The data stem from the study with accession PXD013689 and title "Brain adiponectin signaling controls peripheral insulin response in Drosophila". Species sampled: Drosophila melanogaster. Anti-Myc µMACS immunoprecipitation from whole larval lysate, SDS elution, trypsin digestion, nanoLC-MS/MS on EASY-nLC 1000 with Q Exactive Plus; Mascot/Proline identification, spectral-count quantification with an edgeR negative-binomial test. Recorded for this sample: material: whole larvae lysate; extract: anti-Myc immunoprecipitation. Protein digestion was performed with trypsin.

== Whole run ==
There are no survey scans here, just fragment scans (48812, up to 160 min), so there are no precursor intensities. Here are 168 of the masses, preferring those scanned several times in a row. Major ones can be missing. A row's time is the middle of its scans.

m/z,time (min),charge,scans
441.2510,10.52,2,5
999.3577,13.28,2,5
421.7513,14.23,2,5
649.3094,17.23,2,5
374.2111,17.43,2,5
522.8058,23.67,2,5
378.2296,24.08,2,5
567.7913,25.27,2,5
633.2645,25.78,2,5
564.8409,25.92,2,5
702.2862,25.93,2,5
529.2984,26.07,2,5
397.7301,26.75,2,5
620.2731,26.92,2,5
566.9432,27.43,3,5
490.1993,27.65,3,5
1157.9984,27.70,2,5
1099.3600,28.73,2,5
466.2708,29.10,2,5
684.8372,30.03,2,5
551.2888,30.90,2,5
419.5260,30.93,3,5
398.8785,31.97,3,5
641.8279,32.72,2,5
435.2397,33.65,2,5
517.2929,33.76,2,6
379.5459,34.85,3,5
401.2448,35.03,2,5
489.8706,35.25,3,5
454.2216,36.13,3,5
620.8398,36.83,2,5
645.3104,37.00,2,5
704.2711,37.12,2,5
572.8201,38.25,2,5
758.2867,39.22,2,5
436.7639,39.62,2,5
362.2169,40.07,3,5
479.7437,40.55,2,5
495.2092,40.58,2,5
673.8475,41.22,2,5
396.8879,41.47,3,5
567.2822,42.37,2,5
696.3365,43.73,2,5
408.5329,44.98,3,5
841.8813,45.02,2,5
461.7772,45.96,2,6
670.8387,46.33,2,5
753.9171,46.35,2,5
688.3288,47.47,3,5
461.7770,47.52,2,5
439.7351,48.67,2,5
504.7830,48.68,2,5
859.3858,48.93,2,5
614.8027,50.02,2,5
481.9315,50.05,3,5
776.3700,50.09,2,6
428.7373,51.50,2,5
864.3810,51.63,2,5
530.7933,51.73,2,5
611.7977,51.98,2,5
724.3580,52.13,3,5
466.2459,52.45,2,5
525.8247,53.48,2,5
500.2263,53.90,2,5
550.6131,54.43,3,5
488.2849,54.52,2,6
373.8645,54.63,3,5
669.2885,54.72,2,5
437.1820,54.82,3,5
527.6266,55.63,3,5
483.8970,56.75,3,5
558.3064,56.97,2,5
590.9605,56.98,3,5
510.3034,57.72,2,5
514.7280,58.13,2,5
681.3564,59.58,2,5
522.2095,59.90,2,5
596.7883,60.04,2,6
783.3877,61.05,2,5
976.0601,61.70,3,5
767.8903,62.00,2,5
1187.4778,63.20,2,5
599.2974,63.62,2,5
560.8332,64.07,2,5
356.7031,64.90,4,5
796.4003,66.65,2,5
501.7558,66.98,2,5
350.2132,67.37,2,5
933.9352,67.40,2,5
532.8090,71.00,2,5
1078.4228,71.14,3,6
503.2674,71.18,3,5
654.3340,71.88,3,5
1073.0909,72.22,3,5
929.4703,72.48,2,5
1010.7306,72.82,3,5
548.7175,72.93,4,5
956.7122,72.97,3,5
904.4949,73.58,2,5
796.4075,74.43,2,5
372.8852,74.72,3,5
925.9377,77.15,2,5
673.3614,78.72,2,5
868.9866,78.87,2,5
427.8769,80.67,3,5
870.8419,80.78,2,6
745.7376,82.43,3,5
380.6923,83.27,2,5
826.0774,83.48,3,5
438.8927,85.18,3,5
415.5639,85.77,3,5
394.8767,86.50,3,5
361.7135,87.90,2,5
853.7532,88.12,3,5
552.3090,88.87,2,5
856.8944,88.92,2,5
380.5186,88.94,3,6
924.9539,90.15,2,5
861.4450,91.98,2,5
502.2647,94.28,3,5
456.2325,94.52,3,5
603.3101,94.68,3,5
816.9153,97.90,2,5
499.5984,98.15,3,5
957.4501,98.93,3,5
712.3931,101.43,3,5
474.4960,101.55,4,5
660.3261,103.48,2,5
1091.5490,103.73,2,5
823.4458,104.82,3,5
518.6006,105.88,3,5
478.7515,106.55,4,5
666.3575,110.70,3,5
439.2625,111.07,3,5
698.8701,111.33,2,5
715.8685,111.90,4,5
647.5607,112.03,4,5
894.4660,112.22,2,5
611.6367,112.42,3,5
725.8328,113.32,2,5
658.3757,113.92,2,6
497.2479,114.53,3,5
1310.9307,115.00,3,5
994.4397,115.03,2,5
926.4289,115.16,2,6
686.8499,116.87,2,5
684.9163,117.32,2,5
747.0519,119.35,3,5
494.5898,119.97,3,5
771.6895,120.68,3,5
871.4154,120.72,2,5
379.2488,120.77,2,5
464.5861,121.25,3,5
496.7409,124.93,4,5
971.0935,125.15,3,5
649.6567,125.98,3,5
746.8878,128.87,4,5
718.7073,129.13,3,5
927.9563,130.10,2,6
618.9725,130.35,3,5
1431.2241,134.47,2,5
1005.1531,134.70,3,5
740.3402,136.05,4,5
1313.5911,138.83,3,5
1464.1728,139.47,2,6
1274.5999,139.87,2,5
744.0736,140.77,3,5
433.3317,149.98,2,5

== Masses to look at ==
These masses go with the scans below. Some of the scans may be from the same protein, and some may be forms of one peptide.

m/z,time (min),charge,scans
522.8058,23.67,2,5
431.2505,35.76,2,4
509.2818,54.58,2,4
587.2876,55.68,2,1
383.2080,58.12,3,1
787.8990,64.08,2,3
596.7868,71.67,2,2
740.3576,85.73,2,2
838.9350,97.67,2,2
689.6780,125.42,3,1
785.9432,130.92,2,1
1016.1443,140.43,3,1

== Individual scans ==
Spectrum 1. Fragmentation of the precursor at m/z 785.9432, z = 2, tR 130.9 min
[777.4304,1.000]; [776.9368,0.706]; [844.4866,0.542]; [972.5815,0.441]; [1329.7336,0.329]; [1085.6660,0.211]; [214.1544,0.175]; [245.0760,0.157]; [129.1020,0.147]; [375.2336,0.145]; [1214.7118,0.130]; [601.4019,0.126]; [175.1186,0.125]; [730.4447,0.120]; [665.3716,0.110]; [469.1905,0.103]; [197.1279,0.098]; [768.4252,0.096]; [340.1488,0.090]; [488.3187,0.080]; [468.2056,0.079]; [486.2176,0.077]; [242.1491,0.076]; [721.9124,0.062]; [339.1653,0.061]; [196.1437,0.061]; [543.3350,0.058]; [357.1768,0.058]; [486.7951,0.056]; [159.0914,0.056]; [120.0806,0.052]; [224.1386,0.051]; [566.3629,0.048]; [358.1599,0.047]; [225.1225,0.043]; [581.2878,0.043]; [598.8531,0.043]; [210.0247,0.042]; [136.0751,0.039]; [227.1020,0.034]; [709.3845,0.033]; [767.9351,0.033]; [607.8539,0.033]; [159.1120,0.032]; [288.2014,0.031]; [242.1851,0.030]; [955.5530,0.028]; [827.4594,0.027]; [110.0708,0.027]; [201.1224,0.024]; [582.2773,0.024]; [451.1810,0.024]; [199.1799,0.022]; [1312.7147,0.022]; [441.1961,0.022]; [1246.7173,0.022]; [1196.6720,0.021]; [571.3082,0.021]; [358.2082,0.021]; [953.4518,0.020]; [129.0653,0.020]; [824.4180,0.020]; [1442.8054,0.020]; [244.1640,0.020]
Matches:
1. QLDELKNELLSLR	0.99
Protein: Large ribosomal subunit protein uL29 (RpL35-RA, C6SV02)
Fragment assignments: 175.1186 y1+ | 201.1224 LS internal | 214.1544 a2+ | 224.1386 b2-H2O+ | 225.1225 b2-NH3+ | 242.1491 b2+ | 242.1851 LK internal | 245.0760 DE internal | 288.2014 y2+ | 339.1653 b3-H2O+ | 340.1488 b3-NH3+ | 357.1768 b3+ | 358.1599 LDE internal | 358.2082 y3-NH3+ | 375.2336 y3+ | 468.2056 b4-H2O+ | 469.1905 b4-NH3+ | 486.2176 b4+ | 486.7951 y8++ | 488.3187 y4+ | 543.3350 y9++ | 581.2878 b5-H2O+ | 582.2773 b5-NH3+ | 598.8531 y10-H2O++ | 601.4019 y5+ | 607.8539 y10++ | 665.3716 y11++ | 709.3845 b6-H2O+ | 721.9124 y12++ | 730.4447 y6+ | 776.9368 p-H2O++ | 777.4304 p-NH3++ | 824.4180 b7-NH3+ | 827.4594 y7-NH3+ | 844.4866 y7+ | 953.4518 b8-NH3+ | 955.5530 y8-NH3+ | 972.5815 y8+ | 1085.6660 y9+ | 1214.7118 y10+ | 1312.7147 y11-NH3+ | 1329.7336 y11+ | 1442.8054 y12+

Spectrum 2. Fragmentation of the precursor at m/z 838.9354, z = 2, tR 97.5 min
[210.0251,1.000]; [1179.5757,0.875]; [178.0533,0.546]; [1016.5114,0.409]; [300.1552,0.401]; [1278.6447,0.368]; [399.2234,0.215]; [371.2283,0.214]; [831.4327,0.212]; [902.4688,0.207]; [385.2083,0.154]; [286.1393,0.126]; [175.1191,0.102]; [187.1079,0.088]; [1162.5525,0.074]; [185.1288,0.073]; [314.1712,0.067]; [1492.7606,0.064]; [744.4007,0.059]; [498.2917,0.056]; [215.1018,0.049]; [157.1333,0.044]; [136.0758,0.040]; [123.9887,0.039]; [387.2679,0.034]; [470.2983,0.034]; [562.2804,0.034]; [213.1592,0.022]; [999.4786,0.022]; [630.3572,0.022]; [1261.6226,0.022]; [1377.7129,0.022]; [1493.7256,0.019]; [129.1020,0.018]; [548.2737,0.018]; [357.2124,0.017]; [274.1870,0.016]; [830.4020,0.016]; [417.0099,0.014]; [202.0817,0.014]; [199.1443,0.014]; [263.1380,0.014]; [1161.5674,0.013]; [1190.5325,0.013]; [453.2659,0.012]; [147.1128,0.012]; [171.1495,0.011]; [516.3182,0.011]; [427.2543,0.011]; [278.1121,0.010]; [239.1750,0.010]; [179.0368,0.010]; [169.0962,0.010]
Matches:
1. IADVVYNASNNELVR	0.99
Protein: Small ribosomal subunit protein eS8 (RpS8, Q8MLY8)
Fragment assignments: 136.0758 Y immonium | 157.1333 a2+ | 171.1495 VV-CO internal | 175.1191 y1+ | 185.1288 b2+ | 187.1079 DV-CO internal | 199.1443 VV internal | 202.0817 SN internal | 213.1592 LV internal | 215.1018 DV internal | 263.1380 VY internal | 274.1870 y2+ | 278.1121 YN internal | 286.1393 ADV internal | 300.1552 b3+ | 314.1712 DVV internal | 371.2283 a4+ | 385.2083 ADVV internal | 387.2679 y3+ | 399.2234 b4+ | 470.2983 a5+ | 498.2917 b5+ | 516.3182 y4+ | 630.3572 y5+ | 744.4007 y6+ | 831.4327 y7+ | 902.4688 y8+ | 999.4786 y9-NH3+ | 1016.5114 y9+ | 1162.5525 y10-NH3+ | 1179.5757 y10+ | 1261.6226 y11-NH3+ | 1278.6447 y11+ | 1377.7129 y12+

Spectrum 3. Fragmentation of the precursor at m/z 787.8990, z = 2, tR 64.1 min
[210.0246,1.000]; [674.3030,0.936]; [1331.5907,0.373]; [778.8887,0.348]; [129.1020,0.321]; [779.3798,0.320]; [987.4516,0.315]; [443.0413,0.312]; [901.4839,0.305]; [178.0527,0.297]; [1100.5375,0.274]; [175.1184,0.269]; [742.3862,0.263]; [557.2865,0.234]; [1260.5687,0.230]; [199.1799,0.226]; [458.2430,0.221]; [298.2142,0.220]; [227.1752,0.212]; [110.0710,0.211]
Matches:
1. ILAC(cam)ISSRPGQC(cam)GR	0.90
Protein: Small ribosomal subunit protein eS8 (RpS8, Q8MLY8)
Fragment assignments: 175.1184 y1+ | 199.1799 a2+ | 227.1752 b2+ | 298.2142 b3+ | 458.2430 b4+ | 674.3030 y6+ | 778.8887 p-H2O++ | 779.3798 p-NH3++ | 901.4839 b8+ | 1331.5907 y12-NH3+

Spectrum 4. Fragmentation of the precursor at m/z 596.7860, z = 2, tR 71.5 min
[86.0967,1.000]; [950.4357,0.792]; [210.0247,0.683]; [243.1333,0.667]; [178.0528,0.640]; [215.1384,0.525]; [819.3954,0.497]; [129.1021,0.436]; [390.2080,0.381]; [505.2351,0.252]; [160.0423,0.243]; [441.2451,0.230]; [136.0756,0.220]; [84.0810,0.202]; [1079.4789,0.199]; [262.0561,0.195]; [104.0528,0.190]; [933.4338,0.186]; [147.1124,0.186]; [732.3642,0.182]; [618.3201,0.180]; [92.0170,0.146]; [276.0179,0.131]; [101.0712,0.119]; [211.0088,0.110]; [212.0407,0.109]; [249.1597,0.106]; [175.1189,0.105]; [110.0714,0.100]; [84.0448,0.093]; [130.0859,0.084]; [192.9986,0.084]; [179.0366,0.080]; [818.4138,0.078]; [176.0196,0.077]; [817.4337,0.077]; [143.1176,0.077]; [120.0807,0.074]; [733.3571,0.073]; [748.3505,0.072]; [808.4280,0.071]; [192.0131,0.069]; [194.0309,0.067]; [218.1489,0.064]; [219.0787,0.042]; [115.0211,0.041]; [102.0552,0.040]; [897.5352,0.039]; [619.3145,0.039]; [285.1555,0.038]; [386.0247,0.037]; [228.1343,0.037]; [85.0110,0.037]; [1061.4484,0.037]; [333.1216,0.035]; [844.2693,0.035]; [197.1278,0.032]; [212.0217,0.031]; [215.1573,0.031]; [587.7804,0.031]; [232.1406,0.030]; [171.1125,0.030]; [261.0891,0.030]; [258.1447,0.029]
Matches:
1. IEMSNLDGTGR	0.99
Protein: Nidogen (Ndg, A1Z877)
Fragment assignments: 84.0448 E-H2O immonium | 86.0967 L/I immonium | 102.0552 E immonium | 104.0528 M immonium | 175.1189 y1+ | 215.1384 a2+ | 219.0787 MS internal | 228.1343 NL internal | 232.1406 y2+ | 243.1333 b2+ | 261.0891 EM internal | 333.1216 MSN internal | 390.2080 y4+ | 505.2351 y5+ | 587.7804 p-H2O++ | 618.3201 y6+ | 732.3642 y7+ | 819.3954 y8+ | 950.4357 y9+ | 1079.4789 y10+

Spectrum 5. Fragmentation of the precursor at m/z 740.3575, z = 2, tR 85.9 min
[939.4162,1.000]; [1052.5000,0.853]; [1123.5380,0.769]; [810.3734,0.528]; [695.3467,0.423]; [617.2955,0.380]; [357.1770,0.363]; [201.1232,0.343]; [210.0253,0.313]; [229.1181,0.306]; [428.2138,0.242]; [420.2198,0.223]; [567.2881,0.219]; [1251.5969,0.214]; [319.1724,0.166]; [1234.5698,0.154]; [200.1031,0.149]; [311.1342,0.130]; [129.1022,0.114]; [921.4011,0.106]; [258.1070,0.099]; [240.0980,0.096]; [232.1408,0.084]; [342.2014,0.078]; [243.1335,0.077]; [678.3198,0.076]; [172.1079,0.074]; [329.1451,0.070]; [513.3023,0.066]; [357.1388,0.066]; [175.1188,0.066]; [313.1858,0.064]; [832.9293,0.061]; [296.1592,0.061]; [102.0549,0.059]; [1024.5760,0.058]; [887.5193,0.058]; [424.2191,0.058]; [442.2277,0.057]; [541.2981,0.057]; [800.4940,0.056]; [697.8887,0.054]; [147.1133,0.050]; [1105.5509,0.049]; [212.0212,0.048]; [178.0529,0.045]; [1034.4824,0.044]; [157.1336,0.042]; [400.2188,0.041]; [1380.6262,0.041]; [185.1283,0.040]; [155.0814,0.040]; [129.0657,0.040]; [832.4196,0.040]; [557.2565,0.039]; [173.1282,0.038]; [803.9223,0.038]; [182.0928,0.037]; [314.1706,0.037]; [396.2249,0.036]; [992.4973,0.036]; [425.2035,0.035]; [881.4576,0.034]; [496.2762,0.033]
Matches:
1. VEQALEDQFTSGR	0.99
Protein: Small ribosomal subunit protein eS8 (RpS8, Q8MLY8)
Fragment assignments: 102.0549 E immonium | 157.1336 AL-CO internal | 172.1079 QA-CO internal | 175.1188 y1+ | 185.1283 AL internal | 200.1031 QA internal | 201.1232 a2+ | 229.1181 b2+ | 232.1408 y2+ | 240.0980 EQ-H2O internal | 243.1335 LE internal | 258.1070 EQ internal | 296.1592 ALE-H2O internal | 311.1342 EQA-H2O internal | 313.1858 QAL internal | 314.1706 ALE internal | 319.1724 y3+ | 329.1451 EQA internal | 357.1770 b3+ | 400.2188 a4+ | 420.2198 y4+ | 428.2138 b4+ | 442.2277 EQAL internal | 513.3023 a5+ | 541.2981 b5+ | 567.2881 y5+ | 617.2955 y11-H2O++ | 678.3198 y6-NH3+ | 695.3467 y6+ | 810.3734 y7+ | 921.4011 y8-H2O+ | 939.4162 y8+ | 1034.4824 y9-H2O+ | 1052.5000 y9+ | 1123.5380 y10+ | 1234.5698 y11-NH3+ | 1251.5969 y11+ | 1380.6262 y12+

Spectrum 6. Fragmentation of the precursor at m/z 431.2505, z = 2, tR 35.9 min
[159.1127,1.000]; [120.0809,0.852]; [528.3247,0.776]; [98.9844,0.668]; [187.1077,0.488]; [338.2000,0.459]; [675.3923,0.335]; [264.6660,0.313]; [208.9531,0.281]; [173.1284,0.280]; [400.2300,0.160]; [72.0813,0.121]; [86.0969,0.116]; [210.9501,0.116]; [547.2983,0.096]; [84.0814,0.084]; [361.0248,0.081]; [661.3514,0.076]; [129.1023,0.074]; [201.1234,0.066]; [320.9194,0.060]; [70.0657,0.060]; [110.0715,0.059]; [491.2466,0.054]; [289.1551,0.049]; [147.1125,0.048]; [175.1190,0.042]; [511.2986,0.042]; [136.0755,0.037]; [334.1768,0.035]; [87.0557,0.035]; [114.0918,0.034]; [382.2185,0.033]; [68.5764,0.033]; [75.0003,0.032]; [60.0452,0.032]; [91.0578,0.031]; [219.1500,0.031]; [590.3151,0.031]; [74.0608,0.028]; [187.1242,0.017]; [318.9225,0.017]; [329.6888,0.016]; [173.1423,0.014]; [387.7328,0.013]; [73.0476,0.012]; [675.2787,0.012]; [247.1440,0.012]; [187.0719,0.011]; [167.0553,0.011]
Matches:
1. SVFPQRK	0.85
2. another sequence or form	0.15
Protein: Large ribosomal subunit protein uL29 (RpL35-RA, C6SV02)
Fragment assignments: 60.0452 a1+ | 70.0657 P immonium | 72.0813 V immonium | 84.0814 K-NH3 immonium | 120.0809 F immonium | 129.1023 y1-H2O+ | 147.1125 y1+ | 159.1127 a2+ | 187.1077 b2+ | 219.1500 VF-CO internal | 247.1440 VF internal | 264.6660 y4++ | 329.6888 y5-NH3++ | 334.1768 b3+ | 338.2000 y5++ | 382.2185 PQR internal | 387.7328 y6++ | 511.2986 y4-NH3+ | 528.3247 y4+ | 675.3923 y5+

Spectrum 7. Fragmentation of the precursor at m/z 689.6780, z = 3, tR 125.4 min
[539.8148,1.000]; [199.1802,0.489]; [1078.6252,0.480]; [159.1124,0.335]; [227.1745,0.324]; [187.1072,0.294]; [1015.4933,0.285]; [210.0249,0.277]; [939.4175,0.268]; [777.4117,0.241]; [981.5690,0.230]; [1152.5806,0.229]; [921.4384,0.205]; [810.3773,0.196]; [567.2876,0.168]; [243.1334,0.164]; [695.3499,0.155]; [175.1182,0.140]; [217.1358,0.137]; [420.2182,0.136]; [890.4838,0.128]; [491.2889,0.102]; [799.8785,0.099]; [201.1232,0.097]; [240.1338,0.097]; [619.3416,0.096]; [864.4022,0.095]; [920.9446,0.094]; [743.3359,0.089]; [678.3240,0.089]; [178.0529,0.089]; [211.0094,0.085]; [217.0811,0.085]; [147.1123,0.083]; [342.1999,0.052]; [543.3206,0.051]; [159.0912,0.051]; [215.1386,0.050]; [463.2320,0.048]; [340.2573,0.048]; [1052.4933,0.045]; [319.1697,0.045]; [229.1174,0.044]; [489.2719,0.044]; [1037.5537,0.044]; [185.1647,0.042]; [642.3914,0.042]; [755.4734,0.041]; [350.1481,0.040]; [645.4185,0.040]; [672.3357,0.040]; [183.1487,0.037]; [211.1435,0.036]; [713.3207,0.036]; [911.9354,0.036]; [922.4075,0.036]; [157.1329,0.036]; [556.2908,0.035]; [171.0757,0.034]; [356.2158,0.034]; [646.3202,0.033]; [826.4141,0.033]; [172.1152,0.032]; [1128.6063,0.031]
Compared with scan 5, this peptide measures about 587.31 Da heavier. Shared peaks include that scan's y1+, y3+, y4+, y5+, y6+, y7+, y8+ and y9+. Shifted by that mass: that scan's b5+ to 1128.6063 (b10+ here).
Matches:
1. (pyro)-QKYGKVEQALEDQFTSGR	0.98
Protein: Small ribosomal subunit protein eS8 (RpS8, Q8MLY8)
Fragment assignments: 175.1182 y1+ | 240.1338 b2+ | 319.1697 y3+ | 420.2182 y4+ | 556.2908 b10-NH3++ | 567.2876 y5+ | 678.3240 y6-NH3+ | 695.3499 y6+ | 810.3773 y7+ | 939.4175 y8+ | 1052.4933 y9+ | 1128.6063 b10+

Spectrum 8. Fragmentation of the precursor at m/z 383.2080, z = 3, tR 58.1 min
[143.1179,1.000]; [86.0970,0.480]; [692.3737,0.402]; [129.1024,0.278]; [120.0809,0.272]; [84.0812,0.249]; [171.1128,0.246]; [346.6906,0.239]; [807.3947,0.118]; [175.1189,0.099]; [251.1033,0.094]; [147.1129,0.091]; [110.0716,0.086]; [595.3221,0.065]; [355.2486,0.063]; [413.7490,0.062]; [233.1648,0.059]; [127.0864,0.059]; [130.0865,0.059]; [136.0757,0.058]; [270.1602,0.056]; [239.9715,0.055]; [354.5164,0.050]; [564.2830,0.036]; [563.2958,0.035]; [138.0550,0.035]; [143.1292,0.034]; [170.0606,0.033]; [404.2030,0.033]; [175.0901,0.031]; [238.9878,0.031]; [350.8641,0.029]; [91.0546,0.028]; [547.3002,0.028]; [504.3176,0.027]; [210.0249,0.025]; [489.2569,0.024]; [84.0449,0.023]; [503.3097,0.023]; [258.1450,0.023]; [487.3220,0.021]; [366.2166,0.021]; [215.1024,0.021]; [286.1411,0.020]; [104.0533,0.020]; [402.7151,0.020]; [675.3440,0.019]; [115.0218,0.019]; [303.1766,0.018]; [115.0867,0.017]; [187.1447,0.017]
Matches:
1. GIAVDPYREK	0.99
Protein: Nidogen (Ndg, A1Z877)
Fragment assignments: 84.0449 E-H2O immonium | 84.0812 K-NH3 immonium | 86.0970 L/I immonium | 129.1024 y1-H2O+ | 130.0865 y1-NH3+ | 136.0757 Y immonium | 143.1179 a2+ | 147.1129 y1+ | 171.1128 b2+ | 215.1024 VD internal | 258.1450 y2-H2O+ | 286.1411 AVD internal | 346.6906 y5++ | 404.2030 y6++ | 489.2569 y8++ | 595.3221 y4+ | 675.3440 y5-NH3+ | 692.3737 y5+ | 807.3947 y6+

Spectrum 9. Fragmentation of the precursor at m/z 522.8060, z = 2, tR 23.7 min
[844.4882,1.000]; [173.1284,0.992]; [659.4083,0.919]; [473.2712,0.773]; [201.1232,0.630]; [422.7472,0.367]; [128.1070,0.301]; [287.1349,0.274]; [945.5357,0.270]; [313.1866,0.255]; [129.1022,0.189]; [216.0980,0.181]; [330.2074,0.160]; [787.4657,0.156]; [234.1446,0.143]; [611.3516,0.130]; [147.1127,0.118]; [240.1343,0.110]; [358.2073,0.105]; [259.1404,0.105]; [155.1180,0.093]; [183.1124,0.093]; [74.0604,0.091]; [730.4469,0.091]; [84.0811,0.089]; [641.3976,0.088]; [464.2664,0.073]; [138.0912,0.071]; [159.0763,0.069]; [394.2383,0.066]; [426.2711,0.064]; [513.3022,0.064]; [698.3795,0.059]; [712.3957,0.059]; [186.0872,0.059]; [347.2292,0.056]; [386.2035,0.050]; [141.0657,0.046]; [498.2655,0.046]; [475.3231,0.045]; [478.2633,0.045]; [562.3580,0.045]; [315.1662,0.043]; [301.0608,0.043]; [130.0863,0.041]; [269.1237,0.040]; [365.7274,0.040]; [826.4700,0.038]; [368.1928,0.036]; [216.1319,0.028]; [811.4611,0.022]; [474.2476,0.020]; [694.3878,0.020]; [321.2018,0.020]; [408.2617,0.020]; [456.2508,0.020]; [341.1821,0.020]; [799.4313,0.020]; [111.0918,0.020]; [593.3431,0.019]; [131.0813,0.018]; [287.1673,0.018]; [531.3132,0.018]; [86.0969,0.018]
Matches:
1. VTGGAPSKLSK	0.99
Protein: Large ribosomal subunit protein uL29 (RpL35-RA, C6SV02)
Fragment assignments: 74.0604 T immonium | 84.0811 K-NH3 immonium | 86.0969 L/I immonium | 129.1022 y1-H2O+ | 130.0863 y1-NH3+ | 131.0813 TG-CO internal | 141.0657 TG-H2O internal | 147.1127 y1+ | 159.0763 TG internal | 173.1284 a2+ | 183.1124 b2-H2O+ | 186.0872 GGA internal | 201.1232 b2+ | 216.0980 TGG internal | 216.1319 y2-H2O+ | 234.1446 y2+ | 240.1343 b3-H2O+ | 287.1349 TGGA internal | 313.1866 PSK internal | 315.1662 b4+ | 321.2018 y6-H2O++ | 330.2074 y6++ | 341.1821 b8-NH3++ | 347.2292 y3+ | 358.2073 a5+ | 365.7274 y7++ | 368.1928 b5-H2O+ | 386.2035 b5+ | 394.2383 y8++ | 422.7472 y9++ | 426.2711 PSKL internal | 464.2664 y10-H2O++ | 473.2712 y10++ | 475.3231 y4+ | 513.3022 PSKLS internal | 562.3580 y5+ | 641.3976 y6-H2O+ | 659.4083 y6+ | 698.3795 b8+ | 730.4469 y7+ | 787.4657 y8+ | 811.4611 b9+ | 826.4700 y9-H2O+ | 844.4882 y9+ | 945.5357 y10+

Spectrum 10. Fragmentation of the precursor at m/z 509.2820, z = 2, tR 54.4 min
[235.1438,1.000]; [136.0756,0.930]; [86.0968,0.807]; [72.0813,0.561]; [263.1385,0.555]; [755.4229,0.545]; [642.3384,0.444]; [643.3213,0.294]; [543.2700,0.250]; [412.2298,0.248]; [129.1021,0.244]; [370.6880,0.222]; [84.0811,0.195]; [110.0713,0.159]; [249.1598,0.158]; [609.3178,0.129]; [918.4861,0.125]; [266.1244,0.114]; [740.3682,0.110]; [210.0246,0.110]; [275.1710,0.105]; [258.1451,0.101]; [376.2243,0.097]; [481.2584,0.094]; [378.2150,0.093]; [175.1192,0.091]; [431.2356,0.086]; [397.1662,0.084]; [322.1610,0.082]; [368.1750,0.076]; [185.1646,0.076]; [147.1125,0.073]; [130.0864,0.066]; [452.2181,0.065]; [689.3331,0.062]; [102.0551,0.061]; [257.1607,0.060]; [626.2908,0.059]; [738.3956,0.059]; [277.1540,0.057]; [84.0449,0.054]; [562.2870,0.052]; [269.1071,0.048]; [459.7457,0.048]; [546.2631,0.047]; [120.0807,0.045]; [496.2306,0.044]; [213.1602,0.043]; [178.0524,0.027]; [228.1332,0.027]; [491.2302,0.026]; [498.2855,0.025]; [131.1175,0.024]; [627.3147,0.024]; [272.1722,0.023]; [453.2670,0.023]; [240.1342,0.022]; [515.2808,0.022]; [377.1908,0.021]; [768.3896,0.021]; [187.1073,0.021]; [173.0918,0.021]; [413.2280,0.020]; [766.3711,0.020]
Matches:
1. VYIVMHQK	0.99
Protein: Large ribosomal subunit protein uL29 (RpL35-RA, C6SV02)
Fragment assignments: 72.0813 V immonium | 84.0449 Q-NH3 immonium | 84.0811 K-NH3 immonium | 86.0968 L/I immonium | 110.0713 H immonium | 129.1021 y1-H2O+ | 130.0864 y1-NH3+ | 136.0756 Y immonium | 147.1125 y1+ | 185.1646 IV-CO internal | 213.1602 IV internal | 235.1438 a2+ | 249.1598 YI-CO internal | 257.1607 y2-H2O+ | 258.1451 y2-NH3+ | 263.1385 b2+ | 266.1244 HQ internal | 269.1071 MH internal | 275.1710 y2+ | 277.1540 YI internal | 368.1750 VMH internal | 376.2243 b3+ | 378.2150 y6++ | 397.1662 MHQ internal | 412.2298 y3+ | 459.7457 y7++ | 481.2584 IVMH internal | 496.2306 VMHQ internal | 543.2700 y4+ | 642.3384 y5+ | 738.3956 y6-NH3+ | 755.4229 y6+ | 918.4861 y7+

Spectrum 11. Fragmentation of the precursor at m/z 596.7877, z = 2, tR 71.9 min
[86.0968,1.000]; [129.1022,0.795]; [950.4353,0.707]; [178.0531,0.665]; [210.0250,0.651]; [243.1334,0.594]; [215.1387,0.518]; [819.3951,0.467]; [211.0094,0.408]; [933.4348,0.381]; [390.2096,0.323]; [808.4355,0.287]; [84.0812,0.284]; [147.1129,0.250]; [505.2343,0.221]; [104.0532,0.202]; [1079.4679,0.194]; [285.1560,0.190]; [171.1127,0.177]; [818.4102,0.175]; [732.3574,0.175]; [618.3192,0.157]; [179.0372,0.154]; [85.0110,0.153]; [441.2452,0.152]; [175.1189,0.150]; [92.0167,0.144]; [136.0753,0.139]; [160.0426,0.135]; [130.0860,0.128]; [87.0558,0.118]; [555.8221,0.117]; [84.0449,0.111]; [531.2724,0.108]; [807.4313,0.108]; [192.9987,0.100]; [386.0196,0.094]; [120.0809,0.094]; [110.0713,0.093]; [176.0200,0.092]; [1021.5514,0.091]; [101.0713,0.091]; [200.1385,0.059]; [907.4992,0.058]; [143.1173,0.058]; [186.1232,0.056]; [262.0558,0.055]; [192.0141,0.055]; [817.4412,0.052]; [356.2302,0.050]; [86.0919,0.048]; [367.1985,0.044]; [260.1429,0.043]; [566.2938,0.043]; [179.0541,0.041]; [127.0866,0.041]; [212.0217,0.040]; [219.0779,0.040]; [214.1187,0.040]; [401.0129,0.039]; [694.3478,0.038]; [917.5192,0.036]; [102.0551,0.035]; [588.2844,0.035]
The same precursor as scan 4 and at about the same time. The peaks in common include that scan's y1+, y4+, y5+, y6+, y7+, y8+, y9+ and y10+.
Matches:
1. IEMSNLDGTGR	0.99
Protein: Nidogen (Ndg, A1Z877)
Fragment assignments: 84.0449 E-H2O immonium | 86.0968 L/I immonium | 87.0558 N immonium | 102.0551 E immonium | 104.0532 M immonium | 175.1189 y1+ | 215.1387 a2+ | 243.1334 b2+ | 390.2096 y4+ | 505.2343 y5+ | 618.3192 y6+ | 732.3574 y7+ | 819.3951 y8+ | 950.4353 y9+ | 1079.4679 y10+

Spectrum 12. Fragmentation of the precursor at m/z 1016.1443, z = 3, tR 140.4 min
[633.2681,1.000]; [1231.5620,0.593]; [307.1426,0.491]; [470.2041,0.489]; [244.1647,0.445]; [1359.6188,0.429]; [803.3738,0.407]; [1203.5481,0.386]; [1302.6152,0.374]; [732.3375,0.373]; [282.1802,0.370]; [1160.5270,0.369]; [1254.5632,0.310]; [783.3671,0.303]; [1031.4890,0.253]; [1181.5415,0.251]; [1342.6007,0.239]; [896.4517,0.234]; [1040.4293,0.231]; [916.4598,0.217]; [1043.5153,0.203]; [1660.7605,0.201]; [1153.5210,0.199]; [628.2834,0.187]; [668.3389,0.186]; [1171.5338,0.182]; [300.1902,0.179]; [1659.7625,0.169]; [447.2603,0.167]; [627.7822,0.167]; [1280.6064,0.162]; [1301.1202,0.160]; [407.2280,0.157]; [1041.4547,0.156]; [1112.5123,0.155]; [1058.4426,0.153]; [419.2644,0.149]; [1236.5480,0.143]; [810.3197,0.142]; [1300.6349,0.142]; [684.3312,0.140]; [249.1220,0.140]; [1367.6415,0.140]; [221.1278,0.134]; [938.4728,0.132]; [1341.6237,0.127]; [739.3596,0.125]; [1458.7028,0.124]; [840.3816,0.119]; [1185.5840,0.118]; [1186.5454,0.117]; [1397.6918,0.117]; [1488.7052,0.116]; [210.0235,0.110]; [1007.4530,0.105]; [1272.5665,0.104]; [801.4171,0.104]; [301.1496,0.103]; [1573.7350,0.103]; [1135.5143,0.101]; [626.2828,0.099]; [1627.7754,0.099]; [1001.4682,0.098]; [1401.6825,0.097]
Matches: unassigned

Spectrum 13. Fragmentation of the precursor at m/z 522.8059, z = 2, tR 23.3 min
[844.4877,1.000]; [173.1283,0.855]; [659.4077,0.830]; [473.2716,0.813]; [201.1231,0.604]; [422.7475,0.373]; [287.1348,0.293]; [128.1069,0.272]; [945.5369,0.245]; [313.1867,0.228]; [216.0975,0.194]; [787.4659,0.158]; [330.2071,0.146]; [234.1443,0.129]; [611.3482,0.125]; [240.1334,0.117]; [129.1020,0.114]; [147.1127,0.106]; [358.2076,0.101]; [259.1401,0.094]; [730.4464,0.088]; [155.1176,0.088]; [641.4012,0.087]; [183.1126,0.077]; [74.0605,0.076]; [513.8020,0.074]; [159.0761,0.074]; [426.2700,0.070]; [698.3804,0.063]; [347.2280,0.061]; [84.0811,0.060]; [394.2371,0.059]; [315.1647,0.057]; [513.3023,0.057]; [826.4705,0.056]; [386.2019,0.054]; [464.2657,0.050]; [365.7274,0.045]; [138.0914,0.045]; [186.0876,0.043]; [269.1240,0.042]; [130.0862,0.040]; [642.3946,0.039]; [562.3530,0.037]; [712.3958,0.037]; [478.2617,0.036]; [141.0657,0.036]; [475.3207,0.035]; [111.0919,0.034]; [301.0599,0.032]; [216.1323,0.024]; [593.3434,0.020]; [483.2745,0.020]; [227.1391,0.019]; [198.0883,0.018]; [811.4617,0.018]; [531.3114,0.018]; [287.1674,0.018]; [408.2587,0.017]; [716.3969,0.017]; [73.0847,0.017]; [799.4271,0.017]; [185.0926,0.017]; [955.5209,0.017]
Same precursor as scan 9 and at about the same time. Recurring here: that scan's y7+, y7++, y8+, y8++, y9+, y9++, y10+ and y10++.
Matches:
1. VTGGAPSKLSK	0.99
Protein: Large ribosomal subunit protein uL29 (RpL35-RA, C6SV02)
Fragment assignments: 74.0605 T immonium | 84.0811 K-NH3 immonium | 129.1020 y1-H2O+ | 130.0862 y1-NH3+ | 141.0657 TG-H2O internal | 147.1127 y1+ | 159.0761 TG internal | 173.1283 a2+ | 183.1126 b2-H2O+ | 185.0926 PS internal | 186.0876 GGA internal | 198.0883 TGG-H2O internal | 201.1231 b2+ | 216.0975 TGG internal | 216.1323 y2-H2O+ | 234.1443 y2+ | 240.1334 b3-H2O+ | 287.1348 TGGA internal | 313.1867 PSK internal | 315.1647 b4+ | 330.2071 y6++ | 347.2280 y3+ | 358.2076 a5+ | 365.7274 y7++ | 386.2019 b5+ | 394.2371 y8++ | 422.7475 y9++ | 426.2700 PSKL internal | 464.2657 y10-H2O++ | 473.2716 y10++ | 475.3207 y4+ | 513.3023 PSKLS internal | 513.8020 p-H2O++ | 562.3530 y5+ | 641.4012 y6-H2O+ | 659.4077 y6+ | 698.3804 b8+ | 730.4464 y7+ | 787.4659 y8+ | 811.4617 b9+ | 826.4705 y9-H2O+ | 844.4877 y9+ | 945.5369 y10+

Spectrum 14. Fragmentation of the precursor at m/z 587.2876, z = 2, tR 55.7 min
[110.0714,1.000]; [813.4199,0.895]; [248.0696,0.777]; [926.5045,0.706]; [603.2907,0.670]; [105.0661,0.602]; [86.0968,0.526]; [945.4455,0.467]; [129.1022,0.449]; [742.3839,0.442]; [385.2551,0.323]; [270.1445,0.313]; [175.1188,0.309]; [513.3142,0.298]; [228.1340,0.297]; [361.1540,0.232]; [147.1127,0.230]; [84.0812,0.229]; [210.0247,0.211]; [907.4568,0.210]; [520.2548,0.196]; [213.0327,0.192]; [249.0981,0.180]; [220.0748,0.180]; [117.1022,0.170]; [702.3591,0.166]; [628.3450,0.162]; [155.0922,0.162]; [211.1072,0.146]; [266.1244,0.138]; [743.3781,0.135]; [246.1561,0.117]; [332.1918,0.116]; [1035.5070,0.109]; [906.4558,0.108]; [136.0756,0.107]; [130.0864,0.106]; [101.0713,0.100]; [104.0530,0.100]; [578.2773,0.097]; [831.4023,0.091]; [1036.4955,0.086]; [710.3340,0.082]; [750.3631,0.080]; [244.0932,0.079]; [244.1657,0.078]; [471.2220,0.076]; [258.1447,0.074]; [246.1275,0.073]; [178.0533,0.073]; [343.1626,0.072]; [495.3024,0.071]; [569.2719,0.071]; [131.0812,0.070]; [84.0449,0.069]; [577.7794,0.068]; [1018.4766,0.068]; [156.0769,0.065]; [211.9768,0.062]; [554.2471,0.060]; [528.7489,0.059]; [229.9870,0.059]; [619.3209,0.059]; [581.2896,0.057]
Matches:
1. SC(cam)LANDQPIR	0.99
Protein: Nidogen (Ndg, A1Z877)
Fragment assignments: 84.0449 Q-NH3 immonium | 86.0968 L/I immonium | 101.0713 Q immonium | 175.1188 y1+ | 220.0748 a2+ | 248.0696 b2+ | 361.1540 b3+ | 385.2551 y3+ | 495.3024 y4-H2O+ | 513.3142 y4+ | 578.2773 p-H2O++ | 628.3450 y5+ | 742.3839 y6+ | 813.4199 y7+ | 926.5045 y8+

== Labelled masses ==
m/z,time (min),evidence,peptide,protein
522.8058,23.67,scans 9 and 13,VTGGAPSKLSK,RpL35-RA
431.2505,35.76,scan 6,SVFPQRK,RpL35-RA
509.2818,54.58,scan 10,VYIVMHQK,RpL35-RA
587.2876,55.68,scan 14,SC(cam)LANDQPIR,Ndg
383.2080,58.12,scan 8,GIAVDPYREK,Ndg
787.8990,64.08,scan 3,ILAC(cam)ISSRPGQC(cam)GR,RpS8
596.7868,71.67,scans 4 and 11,IEMSNLDGTGR,Ndg
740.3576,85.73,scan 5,VEQALEDQFTSGR,RpS8
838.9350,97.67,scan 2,IADVVYNASNNELVR,RpS8
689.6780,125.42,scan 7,(pyro)-QKYGKVEQALEDQFTSGR,RpS8
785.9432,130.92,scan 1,QLDELKNELLSLR,RpL35-RA
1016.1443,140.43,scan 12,no label,-

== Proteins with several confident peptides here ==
- Scans 1, 6, 9, 10 and 13: 4 peptides of Large ribosomal subunit protein uL29 (RpL35-RA, C6SV02). These scans cover residues 27-39, 43-53, 64-71 and 119-125 of its 130 residues.
- Scans 2, 3, 5 and 7: 4 peptides of Small ribosomal subunit protein eS8 (RpS8, Q8MLY8). These scans cover residues 78-92 and 155-186 of its 208 residues.
- Scans 4, 8, 11 and 14: 3 peptides of Nidogen (Ndg, A1Z877). These scans cover residues 319-328, 1163-1172 and 1185-1195 of its 1350 residues.